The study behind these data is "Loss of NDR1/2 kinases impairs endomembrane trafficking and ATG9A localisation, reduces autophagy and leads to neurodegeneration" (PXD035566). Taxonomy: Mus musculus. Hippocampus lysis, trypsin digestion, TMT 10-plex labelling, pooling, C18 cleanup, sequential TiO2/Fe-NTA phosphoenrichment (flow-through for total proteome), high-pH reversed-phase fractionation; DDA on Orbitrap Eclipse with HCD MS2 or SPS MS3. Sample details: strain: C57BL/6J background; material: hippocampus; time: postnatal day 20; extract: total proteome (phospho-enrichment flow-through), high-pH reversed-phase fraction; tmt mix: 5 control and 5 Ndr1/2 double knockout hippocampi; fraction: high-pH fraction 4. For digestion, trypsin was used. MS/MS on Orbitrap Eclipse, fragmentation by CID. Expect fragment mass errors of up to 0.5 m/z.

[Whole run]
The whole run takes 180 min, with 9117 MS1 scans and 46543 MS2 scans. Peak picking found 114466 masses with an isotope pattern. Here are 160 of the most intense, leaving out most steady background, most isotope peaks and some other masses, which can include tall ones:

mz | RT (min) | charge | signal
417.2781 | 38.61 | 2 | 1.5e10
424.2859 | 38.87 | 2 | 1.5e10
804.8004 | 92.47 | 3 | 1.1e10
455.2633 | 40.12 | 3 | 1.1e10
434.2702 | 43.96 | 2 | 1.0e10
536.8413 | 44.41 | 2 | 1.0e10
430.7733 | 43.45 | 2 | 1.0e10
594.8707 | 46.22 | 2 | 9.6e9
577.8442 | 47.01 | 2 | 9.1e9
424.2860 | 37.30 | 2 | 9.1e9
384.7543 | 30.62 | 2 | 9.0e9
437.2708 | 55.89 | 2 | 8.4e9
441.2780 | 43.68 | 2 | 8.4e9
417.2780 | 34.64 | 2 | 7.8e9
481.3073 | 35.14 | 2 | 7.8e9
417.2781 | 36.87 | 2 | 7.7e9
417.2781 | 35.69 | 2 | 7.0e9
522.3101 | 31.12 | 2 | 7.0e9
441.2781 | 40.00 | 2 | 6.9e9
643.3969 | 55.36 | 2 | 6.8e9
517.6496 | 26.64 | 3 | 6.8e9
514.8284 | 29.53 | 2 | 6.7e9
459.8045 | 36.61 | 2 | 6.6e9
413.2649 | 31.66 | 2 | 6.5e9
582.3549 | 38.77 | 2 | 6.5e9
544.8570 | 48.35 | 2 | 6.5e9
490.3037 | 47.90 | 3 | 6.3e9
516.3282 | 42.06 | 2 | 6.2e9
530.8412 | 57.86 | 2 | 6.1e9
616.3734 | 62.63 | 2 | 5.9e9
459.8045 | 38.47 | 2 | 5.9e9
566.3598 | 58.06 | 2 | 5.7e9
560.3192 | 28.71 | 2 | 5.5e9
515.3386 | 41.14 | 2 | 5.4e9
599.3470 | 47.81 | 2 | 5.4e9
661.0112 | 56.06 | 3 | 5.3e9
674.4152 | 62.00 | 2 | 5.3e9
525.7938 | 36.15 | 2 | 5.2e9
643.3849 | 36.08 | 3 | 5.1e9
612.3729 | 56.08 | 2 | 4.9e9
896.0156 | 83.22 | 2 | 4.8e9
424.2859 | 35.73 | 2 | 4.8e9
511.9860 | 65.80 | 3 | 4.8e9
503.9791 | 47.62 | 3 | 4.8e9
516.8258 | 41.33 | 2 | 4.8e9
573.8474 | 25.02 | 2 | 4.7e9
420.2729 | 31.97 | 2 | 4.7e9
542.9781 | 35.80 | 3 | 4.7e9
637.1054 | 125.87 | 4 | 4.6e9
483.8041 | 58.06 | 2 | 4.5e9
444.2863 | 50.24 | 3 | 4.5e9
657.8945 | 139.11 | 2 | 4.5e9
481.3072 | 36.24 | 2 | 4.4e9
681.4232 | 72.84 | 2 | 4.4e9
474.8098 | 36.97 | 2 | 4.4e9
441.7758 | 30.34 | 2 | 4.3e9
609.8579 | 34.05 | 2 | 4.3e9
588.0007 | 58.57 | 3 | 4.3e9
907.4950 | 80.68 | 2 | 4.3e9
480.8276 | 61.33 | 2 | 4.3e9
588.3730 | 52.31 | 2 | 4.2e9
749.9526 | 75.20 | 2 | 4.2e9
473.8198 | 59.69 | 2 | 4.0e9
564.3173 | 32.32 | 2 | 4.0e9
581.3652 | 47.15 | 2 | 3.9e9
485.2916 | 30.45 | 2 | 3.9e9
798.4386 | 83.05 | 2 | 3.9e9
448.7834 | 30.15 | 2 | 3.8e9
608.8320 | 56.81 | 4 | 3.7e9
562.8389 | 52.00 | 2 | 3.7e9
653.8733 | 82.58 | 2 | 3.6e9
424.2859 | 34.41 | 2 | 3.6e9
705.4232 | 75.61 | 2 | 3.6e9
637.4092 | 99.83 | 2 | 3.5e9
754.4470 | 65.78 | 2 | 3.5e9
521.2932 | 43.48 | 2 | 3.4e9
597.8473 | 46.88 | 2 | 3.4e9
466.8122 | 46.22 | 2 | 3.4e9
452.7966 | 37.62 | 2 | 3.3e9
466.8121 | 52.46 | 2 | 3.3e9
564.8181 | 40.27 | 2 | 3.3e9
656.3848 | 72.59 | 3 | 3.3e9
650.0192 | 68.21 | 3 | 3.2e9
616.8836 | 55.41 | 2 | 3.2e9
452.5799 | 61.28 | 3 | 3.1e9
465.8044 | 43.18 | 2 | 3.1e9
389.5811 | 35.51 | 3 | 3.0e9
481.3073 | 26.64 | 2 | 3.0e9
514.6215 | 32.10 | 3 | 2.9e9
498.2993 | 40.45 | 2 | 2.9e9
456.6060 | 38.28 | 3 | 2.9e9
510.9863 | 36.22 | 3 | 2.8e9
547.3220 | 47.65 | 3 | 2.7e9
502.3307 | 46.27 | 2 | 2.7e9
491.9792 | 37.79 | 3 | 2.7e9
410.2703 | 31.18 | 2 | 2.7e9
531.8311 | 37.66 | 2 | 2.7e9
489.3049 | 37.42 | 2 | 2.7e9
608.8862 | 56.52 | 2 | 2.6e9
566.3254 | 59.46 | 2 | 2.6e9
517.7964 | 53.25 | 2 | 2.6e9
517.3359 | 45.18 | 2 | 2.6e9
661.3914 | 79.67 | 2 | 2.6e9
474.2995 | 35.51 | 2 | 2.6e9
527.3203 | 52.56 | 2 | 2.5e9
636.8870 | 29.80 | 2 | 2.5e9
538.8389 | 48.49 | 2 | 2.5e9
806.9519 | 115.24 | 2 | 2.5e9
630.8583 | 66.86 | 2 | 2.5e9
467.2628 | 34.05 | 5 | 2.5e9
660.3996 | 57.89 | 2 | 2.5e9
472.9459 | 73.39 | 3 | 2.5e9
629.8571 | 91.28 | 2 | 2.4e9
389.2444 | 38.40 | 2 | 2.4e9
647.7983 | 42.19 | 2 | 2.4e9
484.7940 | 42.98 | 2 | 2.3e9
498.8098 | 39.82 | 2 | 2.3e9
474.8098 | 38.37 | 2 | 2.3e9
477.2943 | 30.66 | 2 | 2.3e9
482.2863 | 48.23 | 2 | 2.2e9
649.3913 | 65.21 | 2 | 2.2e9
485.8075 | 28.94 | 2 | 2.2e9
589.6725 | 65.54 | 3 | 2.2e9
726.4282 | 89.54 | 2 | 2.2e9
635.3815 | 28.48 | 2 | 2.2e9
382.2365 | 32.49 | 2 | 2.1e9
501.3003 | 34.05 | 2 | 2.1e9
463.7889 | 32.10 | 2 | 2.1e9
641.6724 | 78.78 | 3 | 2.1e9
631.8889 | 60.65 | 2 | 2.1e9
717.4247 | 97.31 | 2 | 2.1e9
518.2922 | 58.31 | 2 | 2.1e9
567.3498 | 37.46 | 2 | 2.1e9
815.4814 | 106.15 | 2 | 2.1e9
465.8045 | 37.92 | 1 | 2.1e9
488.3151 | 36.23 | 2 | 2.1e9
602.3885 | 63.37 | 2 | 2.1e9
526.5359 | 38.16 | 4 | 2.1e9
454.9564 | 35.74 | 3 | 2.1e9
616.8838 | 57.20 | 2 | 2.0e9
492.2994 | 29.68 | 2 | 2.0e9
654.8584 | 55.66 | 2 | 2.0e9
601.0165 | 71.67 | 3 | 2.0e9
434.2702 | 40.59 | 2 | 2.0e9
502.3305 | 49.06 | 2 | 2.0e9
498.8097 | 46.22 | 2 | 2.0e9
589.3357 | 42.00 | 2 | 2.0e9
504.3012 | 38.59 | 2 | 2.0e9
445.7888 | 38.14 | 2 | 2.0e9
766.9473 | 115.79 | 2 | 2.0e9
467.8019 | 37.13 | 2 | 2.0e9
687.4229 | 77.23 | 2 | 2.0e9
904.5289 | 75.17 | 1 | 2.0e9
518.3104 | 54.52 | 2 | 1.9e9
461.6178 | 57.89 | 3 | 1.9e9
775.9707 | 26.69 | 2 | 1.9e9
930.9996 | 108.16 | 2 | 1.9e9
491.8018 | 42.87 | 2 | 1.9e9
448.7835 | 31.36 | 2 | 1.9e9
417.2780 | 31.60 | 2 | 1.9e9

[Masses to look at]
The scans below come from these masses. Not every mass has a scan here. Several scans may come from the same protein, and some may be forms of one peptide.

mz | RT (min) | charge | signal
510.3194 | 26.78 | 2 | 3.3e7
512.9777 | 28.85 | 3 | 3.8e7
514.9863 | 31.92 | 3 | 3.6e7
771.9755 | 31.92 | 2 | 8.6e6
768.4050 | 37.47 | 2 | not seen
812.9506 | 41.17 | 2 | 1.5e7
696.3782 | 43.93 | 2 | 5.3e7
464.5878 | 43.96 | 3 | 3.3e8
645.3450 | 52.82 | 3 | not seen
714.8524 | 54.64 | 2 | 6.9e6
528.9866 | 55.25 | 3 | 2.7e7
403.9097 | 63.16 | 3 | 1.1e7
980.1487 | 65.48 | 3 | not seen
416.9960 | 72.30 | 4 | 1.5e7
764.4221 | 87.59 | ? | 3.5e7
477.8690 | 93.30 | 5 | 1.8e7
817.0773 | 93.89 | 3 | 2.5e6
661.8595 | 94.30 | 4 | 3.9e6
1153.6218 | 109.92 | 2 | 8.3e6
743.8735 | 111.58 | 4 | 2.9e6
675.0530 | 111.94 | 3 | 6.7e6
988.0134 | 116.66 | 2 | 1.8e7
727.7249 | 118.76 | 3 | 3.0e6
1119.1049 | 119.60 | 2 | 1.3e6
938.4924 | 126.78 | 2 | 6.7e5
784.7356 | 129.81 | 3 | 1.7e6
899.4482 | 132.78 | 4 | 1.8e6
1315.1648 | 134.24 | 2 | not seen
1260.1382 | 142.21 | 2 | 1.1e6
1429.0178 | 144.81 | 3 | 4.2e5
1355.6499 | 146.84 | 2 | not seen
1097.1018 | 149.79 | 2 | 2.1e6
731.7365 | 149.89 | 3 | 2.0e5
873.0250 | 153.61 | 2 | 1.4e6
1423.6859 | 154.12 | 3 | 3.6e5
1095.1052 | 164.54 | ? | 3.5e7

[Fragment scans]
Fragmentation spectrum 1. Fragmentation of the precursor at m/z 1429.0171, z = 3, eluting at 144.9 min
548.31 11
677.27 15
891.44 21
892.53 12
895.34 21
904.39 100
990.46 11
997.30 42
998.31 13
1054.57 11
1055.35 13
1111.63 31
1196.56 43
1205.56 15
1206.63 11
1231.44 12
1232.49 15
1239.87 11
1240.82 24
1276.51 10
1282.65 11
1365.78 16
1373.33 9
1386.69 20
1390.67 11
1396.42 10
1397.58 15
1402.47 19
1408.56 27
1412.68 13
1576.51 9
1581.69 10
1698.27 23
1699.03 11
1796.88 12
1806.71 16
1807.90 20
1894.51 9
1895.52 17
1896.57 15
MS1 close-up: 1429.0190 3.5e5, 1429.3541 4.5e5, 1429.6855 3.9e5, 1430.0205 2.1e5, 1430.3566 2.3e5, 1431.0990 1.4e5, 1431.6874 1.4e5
Top candidate: (tmt)-QAIDDDC(cam)NQTGQM(ox)TAGLLDWPQGTFASQVTLEGDK(tmt) [90%]
Protein: Electron transfer flavoprotein subunit beta (Etfb, Q9DCW4)
Peak annotations:
- 548.31: y3
- 677.27: y4
- 891.44: y6
- 990.46: y7
- 1205.56: y9
- 1276.51: y10
- 1581.69: y13
- 904.39: y15(2+)
- 997.30: y16(2+)
- 1054.57: y17(2+)
- 1196.56: y20(2+)
- 1282.65: y22(2+)
- 1390.67: b10
- 1894.51: b15
- 1239.87: b20(2+)
- 1698.27: b29(2+)
- 1806.71: y15 or b14-17
- 892.53: y6 13C
- 1206.63: y9 13C

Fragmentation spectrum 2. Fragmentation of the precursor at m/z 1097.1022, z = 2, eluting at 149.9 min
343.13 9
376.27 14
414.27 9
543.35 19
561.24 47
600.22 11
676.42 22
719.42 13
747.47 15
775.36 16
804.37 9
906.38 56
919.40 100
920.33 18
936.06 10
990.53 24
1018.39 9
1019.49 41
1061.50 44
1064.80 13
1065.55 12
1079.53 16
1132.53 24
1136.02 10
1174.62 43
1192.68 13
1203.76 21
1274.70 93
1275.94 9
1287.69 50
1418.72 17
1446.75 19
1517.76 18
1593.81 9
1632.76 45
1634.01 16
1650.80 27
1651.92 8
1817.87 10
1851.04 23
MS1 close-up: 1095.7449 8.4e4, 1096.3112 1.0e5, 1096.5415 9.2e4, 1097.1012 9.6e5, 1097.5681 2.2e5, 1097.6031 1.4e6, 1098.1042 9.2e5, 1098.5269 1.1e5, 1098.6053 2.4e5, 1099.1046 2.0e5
Top candidate: (tmt)-IAEGFGDAALIMVDNAK(tmt) [99%]
Protein: ER membrane protein complex subunit 8 (Emc8, O70378)
Peak annotations:
- 376.27: y1
- 561.24: y3
- 676.42: y4
- 775.36: y5
- 906.38: y6
- 1019.49: y7
- 1132.53: y8
- 1203.76: y9
- 1274.70: y10
- 1446.75: y12
- 1593.81: y13
- 1650.80: y14
- 1851.04: y16
- 343.13: b1
- 414.27: b2
- 600.22: b4
- 747.47: b5
- 804.37: b6
- 919.40: b7
- 990.53: b8
- 1061.50: b9
- 1174.62: b10
- 1287.69: b11
- 1418.72: b12
- 1517.76: b13
- 1632.76: b14
- 1817.87: b16
- 719.42: a5
- 543.35: b3 or y3-18
- 920.33: b7 13C
- 1651.92: y14 13C

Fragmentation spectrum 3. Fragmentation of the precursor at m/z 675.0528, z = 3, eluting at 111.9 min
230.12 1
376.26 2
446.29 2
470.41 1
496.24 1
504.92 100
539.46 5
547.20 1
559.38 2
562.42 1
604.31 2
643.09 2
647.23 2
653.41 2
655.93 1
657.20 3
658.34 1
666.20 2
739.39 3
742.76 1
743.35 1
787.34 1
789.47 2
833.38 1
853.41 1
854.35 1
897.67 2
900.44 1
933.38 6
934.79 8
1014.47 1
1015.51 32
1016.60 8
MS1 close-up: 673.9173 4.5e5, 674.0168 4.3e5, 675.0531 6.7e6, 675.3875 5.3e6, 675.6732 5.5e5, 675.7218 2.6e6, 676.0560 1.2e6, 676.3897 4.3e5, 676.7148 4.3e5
Top candidate: (tmt)-SELDLLDIRAEYK(tmt) [99%]
Protein: Annexin A11 (Anxa11, P97384)
Peak annotations:
- 376.26: y1
- 539.46: y2
- 739.39: y4
- 504.92: y6(2+)
- 446.29: b2
- 1015.51: b7
- 643.09: b9(2+)
- 1016.60: b7 13C

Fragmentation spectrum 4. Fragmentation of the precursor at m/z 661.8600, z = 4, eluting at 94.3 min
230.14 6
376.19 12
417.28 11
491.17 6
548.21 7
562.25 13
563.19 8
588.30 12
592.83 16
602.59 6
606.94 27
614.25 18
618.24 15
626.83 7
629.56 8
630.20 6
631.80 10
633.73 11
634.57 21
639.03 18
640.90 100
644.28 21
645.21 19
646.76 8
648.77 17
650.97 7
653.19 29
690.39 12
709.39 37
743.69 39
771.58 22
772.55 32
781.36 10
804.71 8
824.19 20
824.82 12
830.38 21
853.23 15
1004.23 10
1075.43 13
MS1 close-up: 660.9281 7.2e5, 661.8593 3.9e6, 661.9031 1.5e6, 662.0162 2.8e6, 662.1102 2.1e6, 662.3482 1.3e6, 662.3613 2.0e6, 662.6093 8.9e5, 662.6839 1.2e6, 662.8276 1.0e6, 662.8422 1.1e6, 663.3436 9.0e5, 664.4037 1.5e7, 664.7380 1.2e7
Top candidate: (tmt)-VRPC(cam)VVYGGAEIGQQIRDLER [99%]
Protein: ATP-dependent RNA helicase DDX3X (Ddx3x, Q62167)
Peak annotations:
- 417.28: y3
- 614.25: y10(2+)
- 771.58: y14(2+)
- 853.23: y15(2+)
- 709.39: b11(2+)
- 781.36: b19(3+)

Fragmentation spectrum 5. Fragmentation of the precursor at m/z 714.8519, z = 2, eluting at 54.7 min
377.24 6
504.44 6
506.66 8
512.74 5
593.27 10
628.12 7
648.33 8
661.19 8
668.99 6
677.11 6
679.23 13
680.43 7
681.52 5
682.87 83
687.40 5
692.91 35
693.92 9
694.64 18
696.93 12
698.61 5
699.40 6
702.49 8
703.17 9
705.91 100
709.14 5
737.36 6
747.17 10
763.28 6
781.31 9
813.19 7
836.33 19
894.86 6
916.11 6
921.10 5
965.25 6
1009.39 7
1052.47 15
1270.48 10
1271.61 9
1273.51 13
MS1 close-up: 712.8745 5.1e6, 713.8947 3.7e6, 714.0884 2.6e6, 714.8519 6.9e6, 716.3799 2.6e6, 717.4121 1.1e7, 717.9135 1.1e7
Top candidate: (tmt)-FSESTPMGTSR [99%]
Protein: Formin-like protein 1 (Fmnl1, Q9JL26)
Peak annotations:
- 648.33: y6
- 836.33: y8
- 965.25: y9
- 1052.47: y10
- 377.24: b1
- 593.27: b3
- 781.31: b5
- 1009.39: b7
- 763.28: b5-18
- 705.91: precursor-18(2+)

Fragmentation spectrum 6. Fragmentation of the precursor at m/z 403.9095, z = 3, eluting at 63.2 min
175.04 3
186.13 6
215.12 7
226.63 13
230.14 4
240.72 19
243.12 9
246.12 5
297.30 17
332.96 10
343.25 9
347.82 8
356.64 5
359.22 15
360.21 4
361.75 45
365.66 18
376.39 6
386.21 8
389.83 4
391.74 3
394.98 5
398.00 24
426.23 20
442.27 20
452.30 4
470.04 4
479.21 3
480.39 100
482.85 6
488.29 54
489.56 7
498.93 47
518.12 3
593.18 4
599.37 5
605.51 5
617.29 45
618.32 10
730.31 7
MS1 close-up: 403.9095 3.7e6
Top candidate: (tmt)-IHLEELAR [99%]
Protein: Xaa-Pro dipeptidase (Pepd, Q11136)
Peak annotations:
- 175.04: y1
- 246.12: y2
- 359.22: y3
- 488.29: y4
- 617.29: y5
- 730.31: y6
- 365.66: y6(2+)
- 343.25: b1
- 480.39: b2
- 240.72: b2(2+)
- 297.30: b3(2+)
- 361.75: b4(2+)
- 426.23: b5(2+)
- 482.85: b6(2+)
- 452.30: a2
- 398.00: precursor-18(3+)
- 360.21: y3 13C
- 618.32: y5 13C

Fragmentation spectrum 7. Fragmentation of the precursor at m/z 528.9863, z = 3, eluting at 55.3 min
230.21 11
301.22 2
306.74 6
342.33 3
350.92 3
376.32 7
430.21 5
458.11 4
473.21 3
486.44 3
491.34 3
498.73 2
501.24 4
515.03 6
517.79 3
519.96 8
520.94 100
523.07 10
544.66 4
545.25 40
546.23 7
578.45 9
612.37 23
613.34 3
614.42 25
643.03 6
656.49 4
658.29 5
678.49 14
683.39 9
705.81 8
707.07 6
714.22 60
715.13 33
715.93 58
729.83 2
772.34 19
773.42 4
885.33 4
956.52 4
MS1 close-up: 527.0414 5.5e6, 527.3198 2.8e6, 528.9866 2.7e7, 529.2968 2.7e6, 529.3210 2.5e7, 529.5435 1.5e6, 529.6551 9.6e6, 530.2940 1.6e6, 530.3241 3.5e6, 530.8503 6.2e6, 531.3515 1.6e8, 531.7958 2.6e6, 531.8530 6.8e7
Top candidate: (tmt)-AEDLNIAPRK(tmt) [99%]
Protein: 2-aminoethanethiol dioxygenase (Ado, Q6PDY2)
Peak annotations:
- 376.32: y1
- 520.94: y7(2+)
- 578.45: y8(2+)
- 643.03: y9(2+)
- 301.22: b1
- 430.21: b2
- 545.25: b3
- 658.29: b4
- 772.34: b5
- 885.33: b6
- 956.52: b7
- 612.37: y3-17
- 683.39: y4-17
- 523.07: precursor-18(3+)
- 546.23: b3 13C
- 613.34: y3-17 13C
- 773.42: b5 13C

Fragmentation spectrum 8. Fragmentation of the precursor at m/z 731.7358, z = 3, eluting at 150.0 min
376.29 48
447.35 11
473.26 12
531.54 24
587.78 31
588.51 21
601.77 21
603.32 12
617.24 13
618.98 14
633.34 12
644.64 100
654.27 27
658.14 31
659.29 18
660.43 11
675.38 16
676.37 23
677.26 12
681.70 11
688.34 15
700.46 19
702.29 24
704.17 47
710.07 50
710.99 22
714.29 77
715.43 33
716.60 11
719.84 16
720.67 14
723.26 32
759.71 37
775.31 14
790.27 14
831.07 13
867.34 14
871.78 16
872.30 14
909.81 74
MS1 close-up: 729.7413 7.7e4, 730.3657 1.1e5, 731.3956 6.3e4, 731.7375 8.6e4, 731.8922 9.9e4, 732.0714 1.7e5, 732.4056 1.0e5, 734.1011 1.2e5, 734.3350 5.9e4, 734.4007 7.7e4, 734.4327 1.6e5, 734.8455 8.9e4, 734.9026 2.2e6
Same neutral mass as scan 2, in a different charge state and at about the same time. Recurring here: scan 2's y1, y4 and y5.
Top candidate: (tmt)-IAEGFGDAALIMVDNAK(tmt) [90%]
Protein: ER membrane protein complex subunit 8 (Emc8, O70378)
Peak annotations:
- 376.29: y1
- 447.35: y2
- 676.37: y4
- 775.31: y5
- 531.54: b9(2+)
- 587.78: b10(2+)
- 644.64: b11(2+)
- 710.07: b12(2+)
- 759.71: b13(2+)
- 909.81: b16(2+)
- 677.26: y4 13C

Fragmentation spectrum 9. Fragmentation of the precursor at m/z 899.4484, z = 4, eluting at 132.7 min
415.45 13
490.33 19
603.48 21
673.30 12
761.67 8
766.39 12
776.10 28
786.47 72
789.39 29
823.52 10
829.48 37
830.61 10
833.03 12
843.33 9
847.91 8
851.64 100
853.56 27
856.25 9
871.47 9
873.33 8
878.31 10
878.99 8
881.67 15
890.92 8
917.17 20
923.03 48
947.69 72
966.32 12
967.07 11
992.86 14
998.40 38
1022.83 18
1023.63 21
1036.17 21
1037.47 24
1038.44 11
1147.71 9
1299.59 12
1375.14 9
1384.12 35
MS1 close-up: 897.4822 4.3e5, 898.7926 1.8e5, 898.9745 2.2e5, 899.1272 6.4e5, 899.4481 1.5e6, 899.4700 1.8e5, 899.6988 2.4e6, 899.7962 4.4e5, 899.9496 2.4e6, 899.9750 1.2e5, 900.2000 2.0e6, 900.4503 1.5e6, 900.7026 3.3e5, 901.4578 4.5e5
Top candidate: (tmt)-SYETLVDFDNHLDDIRSDWTNPEINK(tmt) [90%]
Protein: ER membrane protein complex subunit 8 (Emc8, O70378)
Peak annotations:
- 490.33: y2
- 603.48: y3
- 829.48: y5
- 415.45: y5(2+)
- 673.30: y9(2+)
- 851.64: y12(2+)
- 966.32: y14(2+)
- 1022.83: y15(2+)
- 766.39: y17(3+)
- 853.56: y19(3+)
- 823.52: b5
- 1037.47: b7
- 1299.59: b9
- 776.10: b11(2+)
- 947.69: b14(2+)
- 789.39: b18(3+)
- 1384.12: b21(2+)
- 923.03: b21(3+)
- 998.40: b23(3+)
- 1036.17: b24(3+)
- 830.61: y5 13C
- 1038.44: b7 13C

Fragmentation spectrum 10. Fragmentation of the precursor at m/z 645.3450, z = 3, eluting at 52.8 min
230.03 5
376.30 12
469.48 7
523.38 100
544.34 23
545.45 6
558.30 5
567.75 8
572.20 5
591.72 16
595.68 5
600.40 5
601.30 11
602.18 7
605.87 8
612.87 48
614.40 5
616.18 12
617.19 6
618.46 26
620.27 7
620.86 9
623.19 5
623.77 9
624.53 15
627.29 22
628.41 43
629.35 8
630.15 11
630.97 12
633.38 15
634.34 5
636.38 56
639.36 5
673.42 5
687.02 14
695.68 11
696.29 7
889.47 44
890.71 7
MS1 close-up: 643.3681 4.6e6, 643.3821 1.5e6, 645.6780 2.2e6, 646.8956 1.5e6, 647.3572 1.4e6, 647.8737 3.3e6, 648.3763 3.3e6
Top candidate: (tmt)-RSAPC(cam)EDPFTPAK(tmt) [98%]
Protein: Nuclear pore complex protein Nup153 (Nup153, E9Q3G8)
Peak annotations:
- 376.30: y1
- 889.47: y6
- 523.38: b7(2+)
- 627.29: y4-18
- 628.41: y4-17
- 558.30: y8-18(2+)
- 636.38: b9-18(2+)
- 544.34: y3 or b3
- 687.02: b10-18(2+) or y10-18(2+)
- 695.68: b10(2+) or y10(2+)
- 629.35: y4-17 13C

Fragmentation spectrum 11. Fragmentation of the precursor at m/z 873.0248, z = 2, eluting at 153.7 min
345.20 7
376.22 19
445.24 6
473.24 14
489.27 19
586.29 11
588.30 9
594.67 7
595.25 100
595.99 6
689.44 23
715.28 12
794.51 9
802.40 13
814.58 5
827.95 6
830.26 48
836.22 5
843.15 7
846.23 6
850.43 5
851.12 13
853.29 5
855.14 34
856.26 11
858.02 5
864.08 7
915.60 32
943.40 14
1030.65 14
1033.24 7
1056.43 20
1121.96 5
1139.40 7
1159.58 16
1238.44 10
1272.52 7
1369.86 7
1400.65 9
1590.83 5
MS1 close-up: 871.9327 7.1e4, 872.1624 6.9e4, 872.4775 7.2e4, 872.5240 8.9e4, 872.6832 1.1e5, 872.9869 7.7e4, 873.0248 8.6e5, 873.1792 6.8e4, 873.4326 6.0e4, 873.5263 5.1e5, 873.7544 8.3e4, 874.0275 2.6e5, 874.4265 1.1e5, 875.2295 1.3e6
Top candidate: (tmt)-DGAIEDIITVLK(tmt) [99%]
Protein: a variant or close relative of Formin-like protein 1 (Fmnl1, Q9JL26)
Peak annotations:
- 376.22: y1
- 489.27: y2
- 588.30: y3
- 689.44: y4
- 802.40: y5
- 915.60: y6
- 1030.65: y7
- 1159.58: y8
- 1400.65: y11
- 345.20: b1
- 473.24: b3
- 586.29: b4
- 715.28: b5
- 830.26: b6
- 943.40: b7
- 1056.43: b8
- 1369.86: b11
- 1139.40: b9-18
- 1238.44: b10-18
- 445.24: a3
- 864.08: precursor-18(2+)

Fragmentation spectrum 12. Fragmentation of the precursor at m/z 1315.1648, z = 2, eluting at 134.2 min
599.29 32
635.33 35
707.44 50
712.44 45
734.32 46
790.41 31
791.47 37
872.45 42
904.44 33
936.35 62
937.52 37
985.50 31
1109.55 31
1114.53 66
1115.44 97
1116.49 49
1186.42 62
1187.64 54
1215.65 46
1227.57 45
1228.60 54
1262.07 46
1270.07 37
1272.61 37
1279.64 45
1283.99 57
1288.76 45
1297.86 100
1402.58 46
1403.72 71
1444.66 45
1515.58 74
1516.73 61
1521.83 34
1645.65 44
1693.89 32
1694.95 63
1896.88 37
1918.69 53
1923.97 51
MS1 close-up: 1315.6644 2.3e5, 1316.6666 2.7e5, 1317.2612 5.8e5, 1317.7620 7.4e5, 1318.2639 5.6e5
Top candidate: (tmt)-LAQGIC(cam)LELSEASSC(cam)EEFK(tmt) [90%]
Protein: Hematopoietic progenitor cell antigen CD34 (Cd34, Q64314)
Peak annotations:
- 1115.44: y7
- 1186.42: y8
- 1402.58: y10
- 1515.58: y11
- 599.29: b4
- 712.44: b5
- 872.45: b6
- 985.50: b7
- 1114.53: b8
- 1227.57: b9
- 1116.49: y7 13C
- 1516.73: y11 13C

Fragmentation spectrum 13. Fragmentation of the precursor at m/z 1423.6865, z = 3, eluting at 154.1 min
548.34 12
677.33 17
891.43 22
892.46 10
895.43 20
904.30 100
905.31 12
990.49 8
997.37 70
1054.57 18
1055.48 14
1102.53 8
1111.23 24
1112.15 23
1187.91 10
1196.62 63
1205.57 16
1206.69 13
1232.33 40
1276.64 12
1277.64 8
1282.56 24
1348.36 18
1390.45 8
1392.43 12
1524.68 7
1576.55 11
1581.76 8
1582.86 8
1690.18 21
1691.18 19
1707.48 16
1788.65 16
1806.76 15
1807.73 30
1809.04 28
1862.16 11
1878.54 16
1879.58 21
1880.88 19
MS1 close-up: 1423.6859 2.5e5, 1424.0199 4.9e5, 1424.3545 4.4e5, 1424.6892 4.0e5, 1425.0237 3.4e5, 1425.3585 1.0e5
Against scan 1, this peptide measures about 15.99 Da lighter. Recurring here: scan 1's y6, y7, y9, y10, y13, y16(2+), y17(2+) and y22(2+). Moved by the same mass, divided by the ion's charge: scan 1's b20(2+) to 1232.33, b29(2+) to 1690.18.
Top candidate: (tmt)-QAIDDDC(cam)NQTGQMTAGLLDWPQGTFASQVTLEGDK(tmt) [90%]
Protein: Electron transfer flavoprotein subunit beta (Etfb, Q9DCW4)
Peak annotations:
- 548.34: y3
- 677.33: y4
- 891.43: y6
- 990.49: y7
- 1205.57: y9
- 1276.64: y10
- 1524.68: y12
- 1581.76: y13
- 997.37: y16(2+)
- 1054.57: y17(2+)
- 1111.23: y18(2+)
- 1282.56: y22(2+)
- 1390.45: b10
- 1807.73: b14
- 1232.33: b20(2+)
- 1576.55: b27(2+)
- 1690.18: b29(2+)
- 1880.88: b33-18(2+)
- 904.30: b14(2+) or y15(2+)
- 1806.76: y31(2+) or y15
- 892.46: y6 13C
- 1206.69: y9 13C
- 1277.64: y10 13C
- 1582.86: y13 13C

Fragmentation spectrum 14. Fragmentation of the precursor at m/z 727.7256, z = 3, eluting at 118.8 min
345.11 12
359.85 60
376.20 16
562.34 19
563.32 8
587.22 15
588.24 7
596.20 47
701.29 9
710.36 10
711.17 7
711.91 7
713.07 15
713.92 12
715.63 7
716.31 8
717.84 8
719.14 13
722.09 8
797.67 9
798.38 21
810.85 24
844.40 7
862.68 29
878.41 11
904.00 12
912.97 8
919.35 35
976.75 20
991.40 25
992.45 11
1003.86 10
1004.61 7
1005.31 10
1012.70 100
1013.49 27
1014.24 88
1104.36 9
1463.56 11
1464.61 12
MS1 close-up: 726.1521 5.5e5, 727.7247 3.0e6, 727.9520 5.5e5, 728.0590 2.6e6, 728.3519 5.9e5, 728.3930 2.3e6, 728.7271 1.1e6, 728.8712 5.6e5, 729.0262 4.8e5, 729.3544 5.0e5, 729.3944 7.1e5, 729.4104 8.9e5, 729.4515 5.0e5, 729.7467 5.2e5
Top candidate: (tmt)-DIESSTEIMLDRWK(tmt) [99%]
Protein: Diacylglycerol kinase beta (Dgkb, Q6NS52)
Peak annotations:
- 376.20: y1
- 562.34: y2
- 359.85: y3(2+)
- 596.20: y7(2+)
- 798.38: y11(2+)
- 862.68: y12(2+)
- 919.35: y13(2+)
- 345.11: b1
- 587.22: b3
- 991.40: b7
- 1104.36: b8
- 1463.56: b11
- 810.85: b12(2+)
- 701.29: y3-17
- 844.40: b6-18
- 563.32: y2 13C
- 588.24: b3 13C
- 992.45: b7 13C
- 1464.61: b11 13C

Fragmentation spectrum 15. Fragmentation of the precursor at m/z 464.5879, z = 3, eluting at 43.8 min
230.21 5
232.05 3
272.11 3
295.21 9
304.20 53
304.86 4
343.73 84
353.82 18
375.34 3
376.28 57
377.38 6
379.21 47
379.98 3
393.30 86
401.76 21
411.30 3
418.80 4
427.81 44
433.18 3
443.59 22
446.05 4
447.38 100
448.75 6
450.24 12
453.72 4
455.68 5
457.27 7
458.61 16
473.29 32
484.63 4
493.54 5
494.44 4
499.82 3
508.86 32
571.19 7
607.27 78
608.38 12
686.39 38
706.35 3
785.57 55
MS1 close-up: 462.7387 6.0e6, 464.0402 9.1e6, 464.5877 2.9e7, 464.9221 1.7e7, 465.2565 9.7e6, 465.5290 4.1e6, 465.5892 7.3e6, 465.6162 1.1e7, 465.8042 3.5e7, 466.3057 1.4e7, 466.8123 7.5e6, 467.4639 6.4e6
Top candidate: (tmt)-HGFDVC(cam)AK(tmt) [99%]
Protein: Solute carrier family 12 member 5 (Slc12a5, Q91V14)
Peak annotations:
- 376.28: y1
- 447.38: y2
- 607.27: y3
- 304.20: y3(2+)
- 706.35: y4
- 353.82: y4(2+)
- 411.30: y5(2+)
- 571.19: b3
- 686.39: b4
- 343.73: b4(2+)
- 785.57: b5
- 393.30: b5(2+)
- 473.29: b6(2+)
- 508.86: b7(2+)
- 458.61: precursor-18(3+)
- 377.38: y1 13C
- 608.38: y3 13C

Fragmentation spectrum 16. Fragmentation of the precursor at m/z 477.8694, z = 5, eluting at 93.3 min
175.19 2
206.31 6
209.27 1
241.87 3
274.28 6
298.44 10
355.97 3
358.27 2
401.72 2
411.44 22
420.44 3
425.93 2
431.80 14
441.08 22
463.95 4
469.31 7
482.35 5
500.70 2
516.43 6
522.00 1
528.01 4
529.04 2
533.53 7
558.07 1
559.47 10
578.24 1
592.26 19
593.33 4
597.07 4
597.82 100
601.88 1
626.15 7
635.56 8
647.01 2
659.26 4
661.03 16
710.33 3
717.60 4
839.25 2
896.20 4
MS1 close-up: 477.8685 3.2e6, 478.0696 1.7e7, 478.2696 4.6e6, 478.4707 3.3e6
Top candidate: (tmt)-GQLRLEQEHLLEDIAHVR [99%]
Protein: Neurofilament heavy polypeptide (Nefh, P19246)
Peak annotations:
- 175.19: y1
- 274.28: y2
- 411.44: y3
- 206.31: y3(2+)
- 482.35: y4
- 241.87: y4(2+)
- 298.44: y5(2+)
- 710.33: y6
- 420.44: y7(2+)
- 533.53: y9(2+)
- 463.95: b6(2+)
- 528.01: b7(2+)
- 661.03: b9(2+)
- 441.08: b9(3+)
- 717.60: b10(2+)
- 559.47: b12(3+)
- 896.20: b13(2+)
- 597.82: b13(3+)
- 592.26: b8(2+) or b13-17(3+)

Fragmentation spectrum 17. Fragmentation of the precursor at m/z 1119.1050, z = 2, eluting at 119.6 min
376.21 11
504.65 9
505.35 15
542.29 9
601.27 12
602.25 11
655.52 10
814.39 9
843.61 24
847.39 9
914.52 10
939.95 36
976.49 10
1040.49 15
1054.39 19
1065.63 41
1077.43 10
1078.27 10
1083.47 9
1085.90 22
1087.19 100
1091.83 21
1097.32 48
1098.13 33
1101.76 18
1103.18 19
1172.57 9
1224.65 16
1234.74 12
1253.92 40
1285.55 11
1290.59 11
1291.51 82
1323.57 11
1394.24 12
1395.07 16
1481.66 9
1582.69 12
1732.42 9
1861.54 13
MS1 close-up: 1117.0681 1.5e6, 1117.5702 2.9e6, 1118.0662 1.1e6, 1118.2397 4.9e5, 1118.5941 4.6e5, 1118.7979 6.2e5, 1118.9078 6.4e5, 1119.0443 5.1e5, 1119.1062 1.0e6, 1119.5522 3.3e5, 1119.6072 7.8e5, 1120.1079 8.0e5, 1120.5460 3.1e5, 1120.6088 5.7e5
Top candidate: (tmt)-PSQITGTVFTELNDEK(tmt) [99%]
Protein: Formin-like protein 1 (Fmnl1, Q9JL26)
Peak annotations:
- 376.21: y1
- 505.35: y2
- 847.39: y5
- 976.49: y6
- 1077.43: y7
- 1224.65: y8
- 1323.57: y9
- 1481.66: y11
- 1582.69: y12
- 542.29: b3
- 655.52: b4
- 914.52: b7

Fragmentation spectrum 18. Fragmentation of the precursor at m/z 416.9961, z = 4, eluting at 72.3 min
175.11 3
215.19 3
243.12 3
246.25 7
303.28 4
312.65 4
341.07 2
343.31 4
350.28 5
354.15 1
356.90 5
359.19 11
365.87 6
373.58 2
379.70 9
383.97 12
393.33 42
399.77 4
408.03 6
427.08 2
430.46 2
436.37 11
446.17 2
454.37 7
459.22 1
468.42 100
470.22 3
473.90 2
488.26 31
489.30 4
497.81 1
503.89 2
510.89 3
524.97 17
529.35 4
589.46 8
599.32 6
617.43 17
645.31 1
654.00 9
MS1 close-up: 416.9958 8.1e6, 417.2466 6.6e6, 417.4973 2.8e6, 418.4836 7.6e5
Compared with scan 6, the neutral mass is about 455.25 Da heavier. Recurring here: that scan's b1, y1, y2, y3, y4, y5 and y6(2+). Shifted by that mass, divided by the ion's charge: that scan's b2(2+) to 468.42 (b6(2+) here), b3(2+) to 524.97 (b7(2+) here), b4(2+) to 589.46 (b8(2+) here), b5(2+) to 654.00 (b9(2+) here).
Top candidate: (tmt)-LADRIHLEELAR [99%]
Protein: Xaa-Pro dipeptidase (Pepd, Q11136)
Peak annotations:
- 175.11: y1
- 246.25: y2
- 359.19: y3
- 488.26: y4
- 617.43: y5
- 365.87: y6(2+)
- 379.70: y9(3+)
- 343.31: b1
- 529.35: b3
- 399.77: b5(2+)
- 468.42: b6(2+)
- 524.97: b7(2+)
- 589.46: b8(2+)
- 393.33: b8(3+)
- 654.00: b9(2+)
- 470.22: y4-18
- 599.32: y5-18
- 489.30: y4 13C

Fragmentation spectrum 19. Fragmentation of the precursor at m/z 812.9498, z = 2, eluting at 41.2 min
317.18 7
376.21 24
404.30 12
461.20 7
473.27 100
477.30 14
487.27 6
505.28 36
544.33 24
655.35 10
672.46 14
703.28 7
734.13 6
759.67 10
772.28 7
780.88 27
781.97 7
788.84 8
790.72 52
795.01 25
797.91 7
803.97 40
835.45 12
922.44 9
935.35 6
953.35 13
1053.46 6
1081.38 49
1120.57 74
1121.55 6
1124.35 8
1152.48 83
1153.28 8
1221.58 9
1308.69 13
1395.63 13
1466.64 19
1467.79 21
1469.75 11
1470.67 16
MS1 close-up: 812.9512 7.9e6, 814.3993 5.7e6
Top candidate: (tmt)-SSTPTSYQAPK(tmt) [99%]
Protein: Actin-binding LIM protein 3 (Ablim3, Q69ZX8)
Peak annotations:
- 473.27: y2
- 544.33: y3
- 672.46: y4
- 835.45: y5
- 922.44: y6
- 1120.57: y8
- 1221.58: y9
- 1308.69: y10
- 317.18: b1
- 404.30: b2
- 505.28: b3
- 703.28: b5
- 953.35: b7
- 1081.38: b8
- 1152.48: b9
- 487.27: b3-18
- 772.28: b6-18
- 935.35: b7-18
- 477.30: a3
- 1053.46: a8
- 376.21: y1 or a2
- 655.35: y4-17 or y10(2+)
- 803.97: precursor-18(2+)
- 1121.55: y8 13C

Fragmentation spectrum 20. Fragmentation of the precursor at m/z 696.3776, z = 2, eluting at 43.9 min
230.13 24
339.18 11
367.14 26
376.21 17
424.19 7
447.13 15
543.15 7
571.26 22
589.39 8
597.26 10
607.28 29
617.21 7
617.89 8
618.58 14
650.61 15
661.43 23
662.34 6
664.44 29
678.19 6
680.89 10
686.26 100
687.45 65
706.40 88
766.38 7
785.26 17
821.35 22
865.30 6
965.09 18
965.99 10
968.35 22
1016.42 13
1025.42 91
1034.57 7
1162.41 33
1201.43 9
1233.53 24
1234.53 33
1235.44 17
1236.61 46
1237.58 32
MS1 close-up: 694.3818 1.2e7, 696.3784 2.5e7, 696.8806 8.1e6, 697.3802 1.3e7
The same neutral mass as scan 15, at another charge and at about the same time. Shared peaks include scan 15's b3, b4, b5, y1, y2, y3 and y4.
Top candidate: (tmt)-HGFDVC(cam)AK(tmt) [99%]
Protein: Solute carrier family 12 member 5 (Slc12a5, Q91V14)
Peak annotations:
- 376.21: y1
- 447.13: y2
- 607.28: y3
- 706.40: y4
- 821.35: y5
- 968.35: y6
- 1025.42: y7
- 367.14: b1
- 424.19: b2
- 571.26: b3
- 686.26: b4
- 785.26: b5
- 1016.42: b7
- 339.18: a1
- 543.15: a3

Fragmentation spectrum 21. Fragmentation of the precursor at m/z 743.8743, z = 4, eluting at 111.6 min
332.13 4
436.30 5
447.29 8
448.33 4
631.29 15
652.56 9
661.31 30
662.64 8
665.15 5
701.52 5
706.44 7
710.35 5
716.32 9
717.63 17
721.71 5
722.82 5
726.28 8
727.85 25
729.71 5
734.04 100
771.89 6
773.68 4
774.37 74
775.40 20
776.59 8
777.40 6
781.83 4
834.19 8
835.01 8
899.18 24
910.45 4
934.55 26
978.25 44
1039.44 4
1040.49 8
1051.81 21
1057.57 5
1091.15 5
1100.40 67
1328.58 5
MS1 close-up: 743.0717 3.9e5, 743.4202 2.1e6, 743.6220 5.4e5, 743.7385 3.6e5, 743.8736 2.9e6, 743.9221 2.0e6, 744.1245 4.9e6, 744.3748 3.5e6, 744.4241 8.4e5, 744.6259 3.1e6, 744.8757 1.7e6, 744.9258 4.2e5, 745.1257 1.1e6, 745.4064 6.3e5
Top candidate: (tmt)-TC(cam)IGLPFSAEDAAHVQDHYTLLER [90%]
Protein: Spermatogenesis-defective protein 39 homolog (Vipas39, Q8BGQ1)
Peak annotations:
- 631.29: y5
- 834.19: y14(2+)
- 899.18: y15(2+)
- 934.55: y16(2+)
- 978.25: y17(2+)
- 652.56: y17(3+)
- 1051.81: y18(2+)
- 701.52: y18(3+)
- 1100.40: y19(2+)
- 734.04: y19(3+)
- 661.31: b4
- 774.37: b5
- 781.83: b13(2+)
- 1091.15: y19-18(2+)
- 727.85: y19-18(3+)
- 775.40: b5 13C

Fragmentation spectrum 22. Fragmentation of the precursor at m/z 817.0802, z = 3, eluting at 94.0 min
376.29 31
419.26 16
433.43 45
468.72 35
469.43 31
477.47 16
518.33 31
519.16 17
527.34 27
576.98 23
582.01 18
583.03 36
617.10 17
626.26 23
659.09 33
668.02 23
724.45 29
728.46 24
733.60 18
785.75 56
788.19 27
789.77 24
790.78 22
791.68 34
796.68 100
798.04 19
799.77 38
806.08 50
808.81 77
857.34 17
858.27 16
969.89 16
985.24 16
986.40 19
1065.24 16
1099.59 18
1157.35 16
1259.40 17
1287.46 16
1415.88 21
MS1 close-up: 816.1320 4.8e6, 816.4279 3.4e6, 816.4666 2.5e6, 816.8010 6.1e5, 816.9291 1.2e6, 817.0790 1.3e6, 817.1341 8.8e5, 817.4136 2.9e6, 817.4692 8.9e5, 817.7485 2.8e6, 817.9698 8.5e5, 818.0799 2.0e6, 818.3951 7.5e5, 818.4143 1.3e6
Top candidate: (tmt)-AQLEGHAVQSTLQSEEW(kyn)FR [85%]; another sequence or form [15%]
Protein: Neurofilament heavy polypeptide (Nefh, P19246)
Peak annotations:
- 857.34: y6
- 985.24: y7
- 728.46: b5
- 433.43: b6(2+)
- 468.72: b7(2+)
- 518.33: b8(2+)
- 626.26: b10(2+)
- 796.68: b13(2+)
- 969.89: b16(2+)
- 617.10: b10-18(2+)
- 788.19: b13-18(2+)

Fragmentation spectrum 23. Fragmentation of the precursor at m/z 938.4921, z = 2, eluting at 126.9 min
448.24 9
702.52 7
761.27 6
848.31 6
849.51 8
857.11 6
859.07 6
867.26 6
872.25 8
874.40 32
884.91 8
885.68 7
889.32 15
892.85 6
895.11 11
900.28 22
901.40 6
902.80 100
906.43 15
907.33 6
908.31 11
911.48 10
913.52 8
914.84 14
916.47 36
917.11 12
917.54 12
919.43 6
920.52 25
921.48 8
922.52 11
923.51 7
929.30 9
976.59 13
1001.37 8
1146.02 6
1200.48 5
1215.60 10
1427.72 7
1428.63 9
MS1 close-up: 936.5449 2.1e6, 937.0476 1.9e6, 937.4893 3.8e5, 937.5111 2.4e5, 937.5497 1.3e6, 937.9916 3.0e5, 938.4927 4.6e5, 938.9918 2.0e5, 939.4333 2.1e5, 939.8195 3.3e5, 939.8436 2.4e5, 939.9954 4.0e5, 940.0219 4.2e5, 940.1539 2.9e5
Top candidate: (tmt)-EALQNDW(ox)LPFELR [25%]; another sequence or form [75%]
Protein: UBX domain-containing protein 6 (Ubxn6, Q99PL6), if the peptide is right
Peak annotations:
- 976.59: y7
- 900.28: b6
- 1215.60: b8
- 1428.63: y11-18
- 929.30: precursor-18(2+)
- 901.40: b6 13C

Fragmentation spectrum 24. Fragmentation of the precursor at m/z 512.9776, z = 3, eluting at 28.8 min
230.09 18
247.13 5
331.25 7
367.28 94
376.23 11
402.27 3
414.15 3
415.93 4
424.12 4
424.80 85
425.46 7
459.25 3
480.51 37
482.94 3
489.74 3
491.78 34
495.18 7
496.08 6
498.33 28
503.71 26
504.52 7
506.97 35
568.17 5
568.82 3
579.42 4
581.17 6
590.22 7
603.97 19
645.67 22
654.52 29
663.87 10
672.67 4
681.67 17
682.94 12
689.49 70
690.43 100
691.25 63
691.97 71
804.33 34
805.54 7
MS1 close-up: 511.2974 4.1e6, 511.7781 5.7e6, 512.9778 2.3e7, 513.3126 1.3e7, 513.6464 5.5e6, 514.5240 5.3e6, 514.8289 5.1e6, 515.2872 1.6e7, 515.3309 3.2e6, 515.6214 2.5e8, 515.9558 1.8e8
Top candidate: (tmt)-TATADDK(tmt)K(tmt) [85%]; another sequence or form [15%]
Protein: Transcription factor BTF3 (Btf3, Q64152) (or a close relative)
Peak annotations:
- 376.23: y1
- 367.28: y2(2+)
- 424.80: y3(2+)
- 603.97: y7(2+)
- 331.25: b1
- 402.27: b2
- 689.49: b5
- 804.33: b6
- 506.97: precursor-18(3+)

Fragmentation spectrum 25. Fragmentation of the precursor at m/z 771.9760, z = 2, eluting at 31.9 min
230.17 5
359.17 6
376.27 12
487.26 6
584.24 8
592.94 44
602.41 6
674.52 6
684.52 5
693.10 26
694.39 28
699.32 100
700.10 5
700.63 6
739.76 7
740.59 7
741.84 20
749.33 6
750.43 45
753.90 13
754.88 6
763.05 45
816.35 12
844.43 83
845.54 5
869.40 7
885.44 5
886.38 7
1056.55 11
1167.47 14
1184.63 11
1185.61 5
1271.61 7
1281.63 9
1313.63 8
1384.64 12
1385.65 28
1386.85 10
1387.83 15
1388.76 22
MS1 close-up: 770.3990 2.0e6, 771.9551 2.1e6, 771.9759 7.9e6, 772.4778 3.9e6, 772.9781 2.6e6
Top candidate: (tmt)-EGAK(tmt)PPEK(tmt) [99%]
Protein: Neurofilament heavy polypeptide (Nefh, P19246)
Peak annotations:
- 376.27: y1
- 602.41: y3
- 699.32: y4
- 1056.55: y5
- 1184.63: y7
- 592.94: y7(2+)
- 844.43: b4
- 1167.47: b7
- 816.35: a4
- 584.24: y3-18 or b7(2+)
- 763.05: precursor-18(2+)
- 845.54: b4 13C
- 1185.61: y7 13C

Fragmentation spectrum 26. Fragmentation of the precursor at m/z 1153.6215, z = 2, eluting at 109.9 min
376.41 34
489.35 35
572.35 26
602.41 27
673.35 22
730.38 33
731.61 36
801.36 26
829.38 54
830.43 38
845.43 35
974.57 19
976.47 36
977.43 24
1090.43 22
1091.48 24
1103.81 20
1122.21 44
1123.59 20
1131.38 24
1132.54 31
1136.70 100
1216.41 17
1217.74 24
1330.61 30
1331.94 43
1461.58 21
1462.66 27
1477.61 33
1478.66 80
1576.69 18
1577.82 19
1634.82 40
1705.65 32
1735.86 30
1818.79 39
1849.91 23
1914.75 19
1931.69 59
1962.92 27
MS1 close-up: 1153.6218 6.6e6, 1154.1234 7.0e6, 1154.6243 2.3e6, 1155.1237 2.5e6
Top candidate: (tmt)-DLNTGVFNNQENEILK(tmt) [99%]
Protein: Potassium/sodium hyperpolarization-activated cyclic nucleotide-gated channel 1 (Hcn1, O88704)
Peak annotations:
- 376.41: y1
- 489.35: y2
- 602.41: y3
- 731.61: y4
- 845.43: y5
- 974.57: y6
- 1216.41: y8
- 1330.61: y9
- 1477.61: y10
- 1576.69: y11
- 572.35: b3
- 673.35: b4
- 730.38: b5
- 829.38: b6
- 976.47: b7
- 1090.43: b8
- 1461.58: b11
- 801.36: a6
- 977.43: b7 13C
- 1577.82: y11 13C

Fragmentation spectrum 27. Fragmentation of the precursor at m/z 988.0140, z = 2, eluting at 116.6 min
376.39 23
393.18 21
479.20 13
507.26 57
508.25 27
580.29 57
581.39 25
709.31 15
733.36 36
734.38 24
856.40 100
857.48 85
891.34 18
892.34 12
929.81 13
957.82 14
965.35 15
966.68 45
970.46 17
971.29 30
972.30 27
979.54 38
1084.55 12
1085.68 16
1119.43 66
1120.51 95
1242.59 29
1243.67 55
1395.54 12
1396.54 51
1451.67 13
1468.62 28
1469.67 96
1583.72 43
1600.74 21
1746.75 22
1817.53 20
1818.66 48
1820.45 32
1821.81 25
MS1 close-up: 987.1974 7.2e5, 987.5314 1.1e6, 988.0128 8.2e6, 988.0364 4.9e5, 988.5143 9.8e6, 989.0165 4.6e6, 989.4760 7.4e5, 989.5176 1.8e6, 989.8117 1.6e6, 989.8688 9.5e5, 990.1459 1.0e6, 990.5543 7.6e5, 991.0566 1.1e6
Top candidate: (tmt)-YNPEGTIDFEGFK(tmt) [99%]
Protein: a variant or close relative of Diacylglycerol kinase beta (Dgkb, Q6NS52)
Peak annotations:
- 376.39: y1
- 580.29: y3
- 709.31: y4
- 856.40: y5
- 971.29: y6
- 1084.55: y7
- 1242.59: y9
- 1468.62: y11
- 393.18: b1
- 507.26: b2
- 733.36: b4
- 891.34: b6
- 1119.43: b8
- 1395.54: b10
- 1451.67: y11-17
- 479.20: a2
- 581.39: y3 13C
- 892.34: b6 13C

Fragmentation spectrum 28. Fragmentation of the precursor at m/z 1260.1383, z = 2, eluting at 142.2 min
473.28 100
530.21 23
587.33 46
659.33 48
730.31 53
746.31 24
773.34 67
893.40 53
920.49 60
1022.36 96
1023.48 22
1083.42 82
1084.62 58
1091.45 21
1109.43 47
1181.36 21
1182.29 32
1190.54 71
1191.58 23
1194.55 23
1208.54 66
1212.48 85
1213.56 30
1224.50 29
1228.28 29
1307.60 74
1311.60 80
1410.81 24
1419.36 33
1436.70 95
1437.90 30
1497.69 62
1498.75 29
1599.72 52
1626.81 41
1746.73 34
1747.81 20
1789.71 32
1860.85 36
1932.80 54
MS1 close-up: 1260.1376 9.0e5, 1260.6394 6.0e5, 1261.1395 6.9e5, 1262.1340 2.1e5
Top candidate: (tmt)-TAQEAYESVVEYFGENPK(tmt) [99%]
Protein: Formin-like protein 1 (Fmnl1, Q9JL26)
Peak annotations:
- 473.28: y2
- 587.33: y3
- 773.34: y5
- 920.49: y6
- 1083.42: y7
- 1212.48: y8
- 1311.60: y9
- 1410.81: y10
- 1497.69: y11
- 1626.81: y12
- 1789.71: y13
- 1860.85: y14
- 530.21: b3
- 659.33: b4
- 730.31: b5
- 893.40: b6
- 1022.36: b7
- 1109.43: b8
- 1208.54: b9
- 1307.60: b10
- 1436.70: b11
- 1599.72: b12
- 1746.73: b13
- 1932.80: b15
- 1194.55: y8-18
- 1091.45: b8-18
- 1190.54: b9-18
- 1023.48: b7 13C
- 1191.58: b9-18 13C
- 1213.56: y8 13C
- 1437.90: b11 13C
- 1498.75: y11 13C
- 1747.81: b13 13C

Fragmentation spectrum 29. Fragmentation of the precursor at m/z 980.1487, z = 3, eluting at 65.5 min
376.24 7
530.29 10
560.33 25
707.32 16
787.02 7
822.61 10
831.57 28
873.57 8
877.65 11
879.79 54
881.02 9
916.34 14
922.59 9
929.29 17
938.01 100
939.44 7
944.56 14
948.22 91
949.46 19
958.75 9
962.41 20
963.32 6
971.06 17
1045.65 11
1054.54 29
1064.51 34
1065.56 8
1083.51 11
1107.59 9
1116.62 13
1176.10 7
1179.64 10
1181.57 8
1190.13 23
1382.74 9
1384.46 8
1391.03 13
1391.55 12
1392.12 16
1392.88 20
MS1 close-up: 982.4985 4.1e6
Top candidate: (ac)-MEGGGK(tmt)PNSASNSRDDGNSVFPSK(tmt) [90%]
Protein: Potassium/sodium hyperpolarization-activated cyclic nucleotide-gated channel 1 (Hcn1, O88704)
Peak annotations:
- 376.24: y1
- 560.33: y3
- 707.32: y4
- 1064.51: y8
- 1179.64: y9
- 1054.54: y18(2+)
- 879.79: y22(3+)
- 922.59: y23(3+)
- 831.57: b6
- 938.01: b16(2+)
- 1116.62: b20(2+)
- 1190.13: b21(2+)
- 1045.65: y18-18(2+)
- 1384.46: b12-17
- 1107.59: b20-18(2+)
- 822.61: y19(3+) or b14(2+)
- 929.29: b16-18(2+) or b16-17(2+)
- 1065.56: y8 13C

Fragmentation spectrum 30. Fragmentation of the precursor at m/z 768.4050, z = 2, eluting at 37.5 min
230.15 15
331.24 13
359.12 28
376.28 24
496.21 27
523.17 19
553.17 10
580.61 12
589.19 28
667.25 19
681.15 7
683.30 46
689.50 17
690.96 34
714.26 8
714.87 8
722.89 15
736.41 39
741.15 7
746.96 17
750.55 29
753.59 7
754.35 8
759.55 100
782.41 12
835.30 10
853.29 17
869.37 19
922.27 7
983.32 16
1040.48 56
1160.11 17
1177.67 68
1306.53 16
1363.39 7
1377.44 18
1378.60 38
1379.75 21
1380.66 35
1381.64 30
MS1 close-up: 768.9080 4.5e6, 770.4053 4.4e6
Top candidate: (tmt)-EHGNSVC(cam)FK(tmt) [99%]
Protein: Potassium/sodium hyperpolarization-activated cyclic nucleotide-gated channel 1 (Hcn1, O88704)
Peak annotations:
- 376.28: y1
- 523.17: y2
- 683.30: y3
- 782.41: y4
- 869.37: y5
- 983.32: y6
- 1040.48: y7
- 1177.67: y8
- 589.19: y8(2+)
- 359.12: b1
- 496.21: b2
- 553.17: b3
- 667.25: b4
- 754.35: b5
- 853.29: b6
- 835.30: b6-18
- 331.24: a1
- 759.55: precursor-18(2+)

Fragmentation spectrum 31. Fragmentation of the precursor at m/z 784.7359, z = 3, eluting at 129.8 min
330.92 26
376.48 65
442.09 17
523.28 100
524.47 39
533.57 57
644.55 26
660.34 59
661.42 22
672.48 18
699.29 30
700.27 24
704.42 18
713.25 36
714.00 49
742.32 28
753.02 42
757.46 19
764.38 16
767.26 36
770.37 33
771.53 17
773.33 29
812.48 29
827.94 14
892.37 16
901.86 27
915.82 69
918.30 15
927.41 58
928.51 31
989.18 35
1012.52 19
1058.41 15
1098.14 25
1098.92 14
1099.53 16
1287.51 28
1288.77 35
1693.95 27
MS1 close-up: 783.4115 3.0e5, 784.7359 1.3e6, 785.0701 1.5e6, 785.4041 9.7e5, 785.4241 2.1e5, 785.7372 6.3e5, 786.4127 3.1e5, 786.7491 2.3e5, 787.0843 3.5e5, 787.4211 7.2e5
Top candidate: (tmt)-VLQELDMNDFEEHFK(tmt) [99%]
Protein: Formin-like protein 1 (Fmnl1, Q9JL26)
Peak annotations:
- 376.48: y1
- 523.28: y2
- 660.34: y3
- 330.92: y3(2+)
- 918.30: y5
- 533.57: y6(2+)
- 713.25: y9(2+)
- 892.37: y12(2+)
- 1012.52: y14(2+)
- 442.09: b2
- 699.29: b4
- 812.48: b5
- 927.41: b6
- 1058.41: b7
- 1287.51: b9
- 644.55: b9(2+)
- 915.82: b13(2+)
- 989.18: b14(2+)
- 704.42: y9-18(2+)
- 773.33: b11-18(2+)
- 524.47: y2 13C
- 661.42: y3 13C
- 928.51: b6 13C

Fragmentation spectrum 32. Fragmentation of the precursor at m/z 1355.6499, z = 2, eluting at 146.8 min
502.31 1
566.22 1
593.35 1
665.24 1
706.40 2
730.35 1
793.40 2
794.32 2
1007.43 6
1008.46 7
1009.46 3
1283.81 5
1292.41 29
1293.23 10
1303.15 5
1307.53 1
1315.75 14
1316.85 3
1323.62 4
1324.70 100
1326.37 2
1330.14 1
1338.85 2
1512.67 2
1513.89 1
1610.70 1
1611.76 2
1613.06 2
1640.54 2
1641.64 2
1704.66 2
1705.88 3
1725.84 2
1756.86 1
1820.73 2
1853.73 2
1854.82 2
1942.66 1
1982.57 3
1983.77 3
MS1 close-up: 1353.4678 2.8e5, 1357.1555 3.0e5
Top candidate: (tmt)-LYSLSVDNFNEVLEEYPM(ox)M(ox)R [90%]
Protein: Potassium/sodium hyperpolarization-activated cyclic nucleotide-gated channel 1 (Hcn1, O88704) (or a close relative)
Peak annotations:
- 566.22: y4
- 1007.43: b7
- 1705.88: b13-18

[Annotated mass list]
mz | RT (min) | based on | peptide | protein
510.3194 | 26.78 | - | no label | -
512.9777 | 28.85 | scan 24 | (tmt)-TATADDK(tmt)K(tmt) | Btf3 (or a close relative)
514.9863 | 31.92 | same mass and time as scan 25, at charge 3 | (tmt)-EGAK(tmt)PPEK(tmt) | Nefh
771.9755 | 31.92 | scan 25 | (tmt)-EGAK(tmt)PPEK(tmt) | Nefh
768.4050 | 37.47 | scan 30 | (tmt)-EHGNSVC(cam)FK(tmt) | Hcn1
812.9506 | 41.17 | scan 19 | (tmt)-SSTPTSYQAPK(tmt) | Ablim3
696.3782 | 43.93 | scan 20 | (tmt)-HGFDVC(cam)AK(tmt) | Slc12a5
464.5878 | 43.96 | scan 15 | (tmt)-HGFDVC(cam)AK(tmt) | Slc12a5
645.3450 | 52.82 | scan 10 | (tmt)-RSAPC(cam)EDPFTPAK(tmt) | Nup153
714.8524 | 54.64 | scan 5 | (tmt)-FSESTPMGTSR | Fmnl1
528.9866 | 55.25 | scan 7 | (tmt)-AEDLNIAPRK(tmt) | Ado
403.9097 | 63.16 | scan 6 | (tmt)-IHLEELAR | Pepd
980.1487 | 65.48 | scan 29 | (ac)-MEGGGK(tmt)PNSASNSRDDGNSVFPSK(tmt) | Hcn1
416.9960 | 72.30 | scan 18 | (tmt)-LADRIHLEELAR | Pepd
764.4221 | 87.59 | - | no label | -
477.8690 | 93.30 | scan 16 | (tmt)-GQLRLEQEHLLEDIAHVR | Nefh
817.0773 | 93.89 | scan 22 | (tmt)-AQLEGHAVQSTLQSEEW(kyn)FR | Nefh
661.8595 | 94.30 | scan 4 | (tmt)-VRPC(cam)VVYGGAEIGQQIRDLER | Ddx3x
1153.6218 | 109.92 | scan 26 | (tmt)-DLNTGVFNNQENEILK(tmt) | Hcn1
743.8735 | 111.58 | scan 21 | (tmt)-TC(cam)IGLPFSAEDAAHVQDHYTLLER | Vipas39
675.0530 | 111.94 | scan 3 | (tmt)-SELDLLDIRAEYK(tmt) | Anxa11
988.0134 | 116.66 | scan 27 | (tmt)-YNPEGTIDFEGFK(tmt) | a variant or close relative of Dgkb
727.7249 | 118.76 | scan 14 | (tmt)-DIESSTEIMLDRWK(tmt) | Dgkb
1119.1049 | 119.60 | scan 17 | (tmt)-PSQITGTVFTELNDEK(tmt) | Fmnl1
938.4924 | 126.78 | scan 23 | (tmt)-EALQNDW(ox)LPFELR (only a guess) | Ubxn6, if the peptide is right
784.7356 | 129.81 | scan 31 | (tmt)-VLQELDMNDFEEHFK(tmt) | Fmnl1
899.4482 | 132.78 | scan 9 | (tmt)-SYETLVDFDNHLDDIRSDWTNPEINK(tmt) | Emc8
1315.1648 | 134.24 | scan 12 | (tmt)-LAQGIC(cam)LELSEASSC(cam)EEFK(tmt) | Cd34
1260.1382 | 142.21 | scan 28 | (tmt)-TAQEAYESVVEYFGENPK(tmt) | Fmnl1
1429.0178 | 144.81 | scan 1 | (tmt)-QAIDDDC(cam)NQTGQM(ox)TAGLLDWPQGTFASQVTLEGDK(tmt) | Etfb
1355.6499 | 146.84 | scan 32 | (tmt)-LYSLSVDNFNEVLEEYPM(ox)M(ox)R | Hcn1 (or a close relative)
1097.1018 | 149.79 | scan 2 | (tmt)-IAEGFGDAALIMVDNAK(tmt) | Emc8
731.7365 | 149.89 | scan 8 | (tmt)-IAEGFGDAALIMVDNAK(tmt) | Emc8
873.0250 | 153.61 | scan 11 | (tmt)-DGAIEDIITVLK(tmt) | a variant or close relative of Fmnl1
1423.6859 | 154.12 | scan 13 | (tmt)-QAIDDDC(cam)NQTGQMTAGLLDWPQGTFASQVTLEGDK(tmt) | Etfb
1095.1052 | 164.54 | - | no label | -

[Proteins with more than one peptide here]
- Scans 2, 8 and 9: 2 peptides of ER membrane protein complex subunit 8 (Emc8, O70378). These scans cover residues 112-128 and 176-201 of its 207 residues.
- Scans 5, 11, 17, 28 and 31: 5 peptides of Formin-like protein 1 (Fmnl1, Q9JL26) or of its close relatives.
- Scans 6 and 18: 2 peptides of Xaa-Pro dipeptidase (Pepd, Q11136). These scans cover residues 332-343 of its 493 residues.
- Scans 14 and 27: 2 peptides of Diacylglycerol kinase beta (Dgkb, Q6NS52) or of its close relatives.
- Scans 16, 22 and 25: 3 peptides of Neurofilament heavy polypeptide (Nefh, P19246). These scans cover residues 163-180, 274-292 and 819-826 of its 1090 residues.
- Scans 26, 29, 30 and 32: 4 peptides of Potassium/sodium hyperpolarization-activated cyclic nucleotide-gated channel 1 (Hcn1, O88704). These scans cover residues 1-24, 49-57, 550-569 and 597-612 of its 910 residues. 1 of the peptides could also come from a close relative.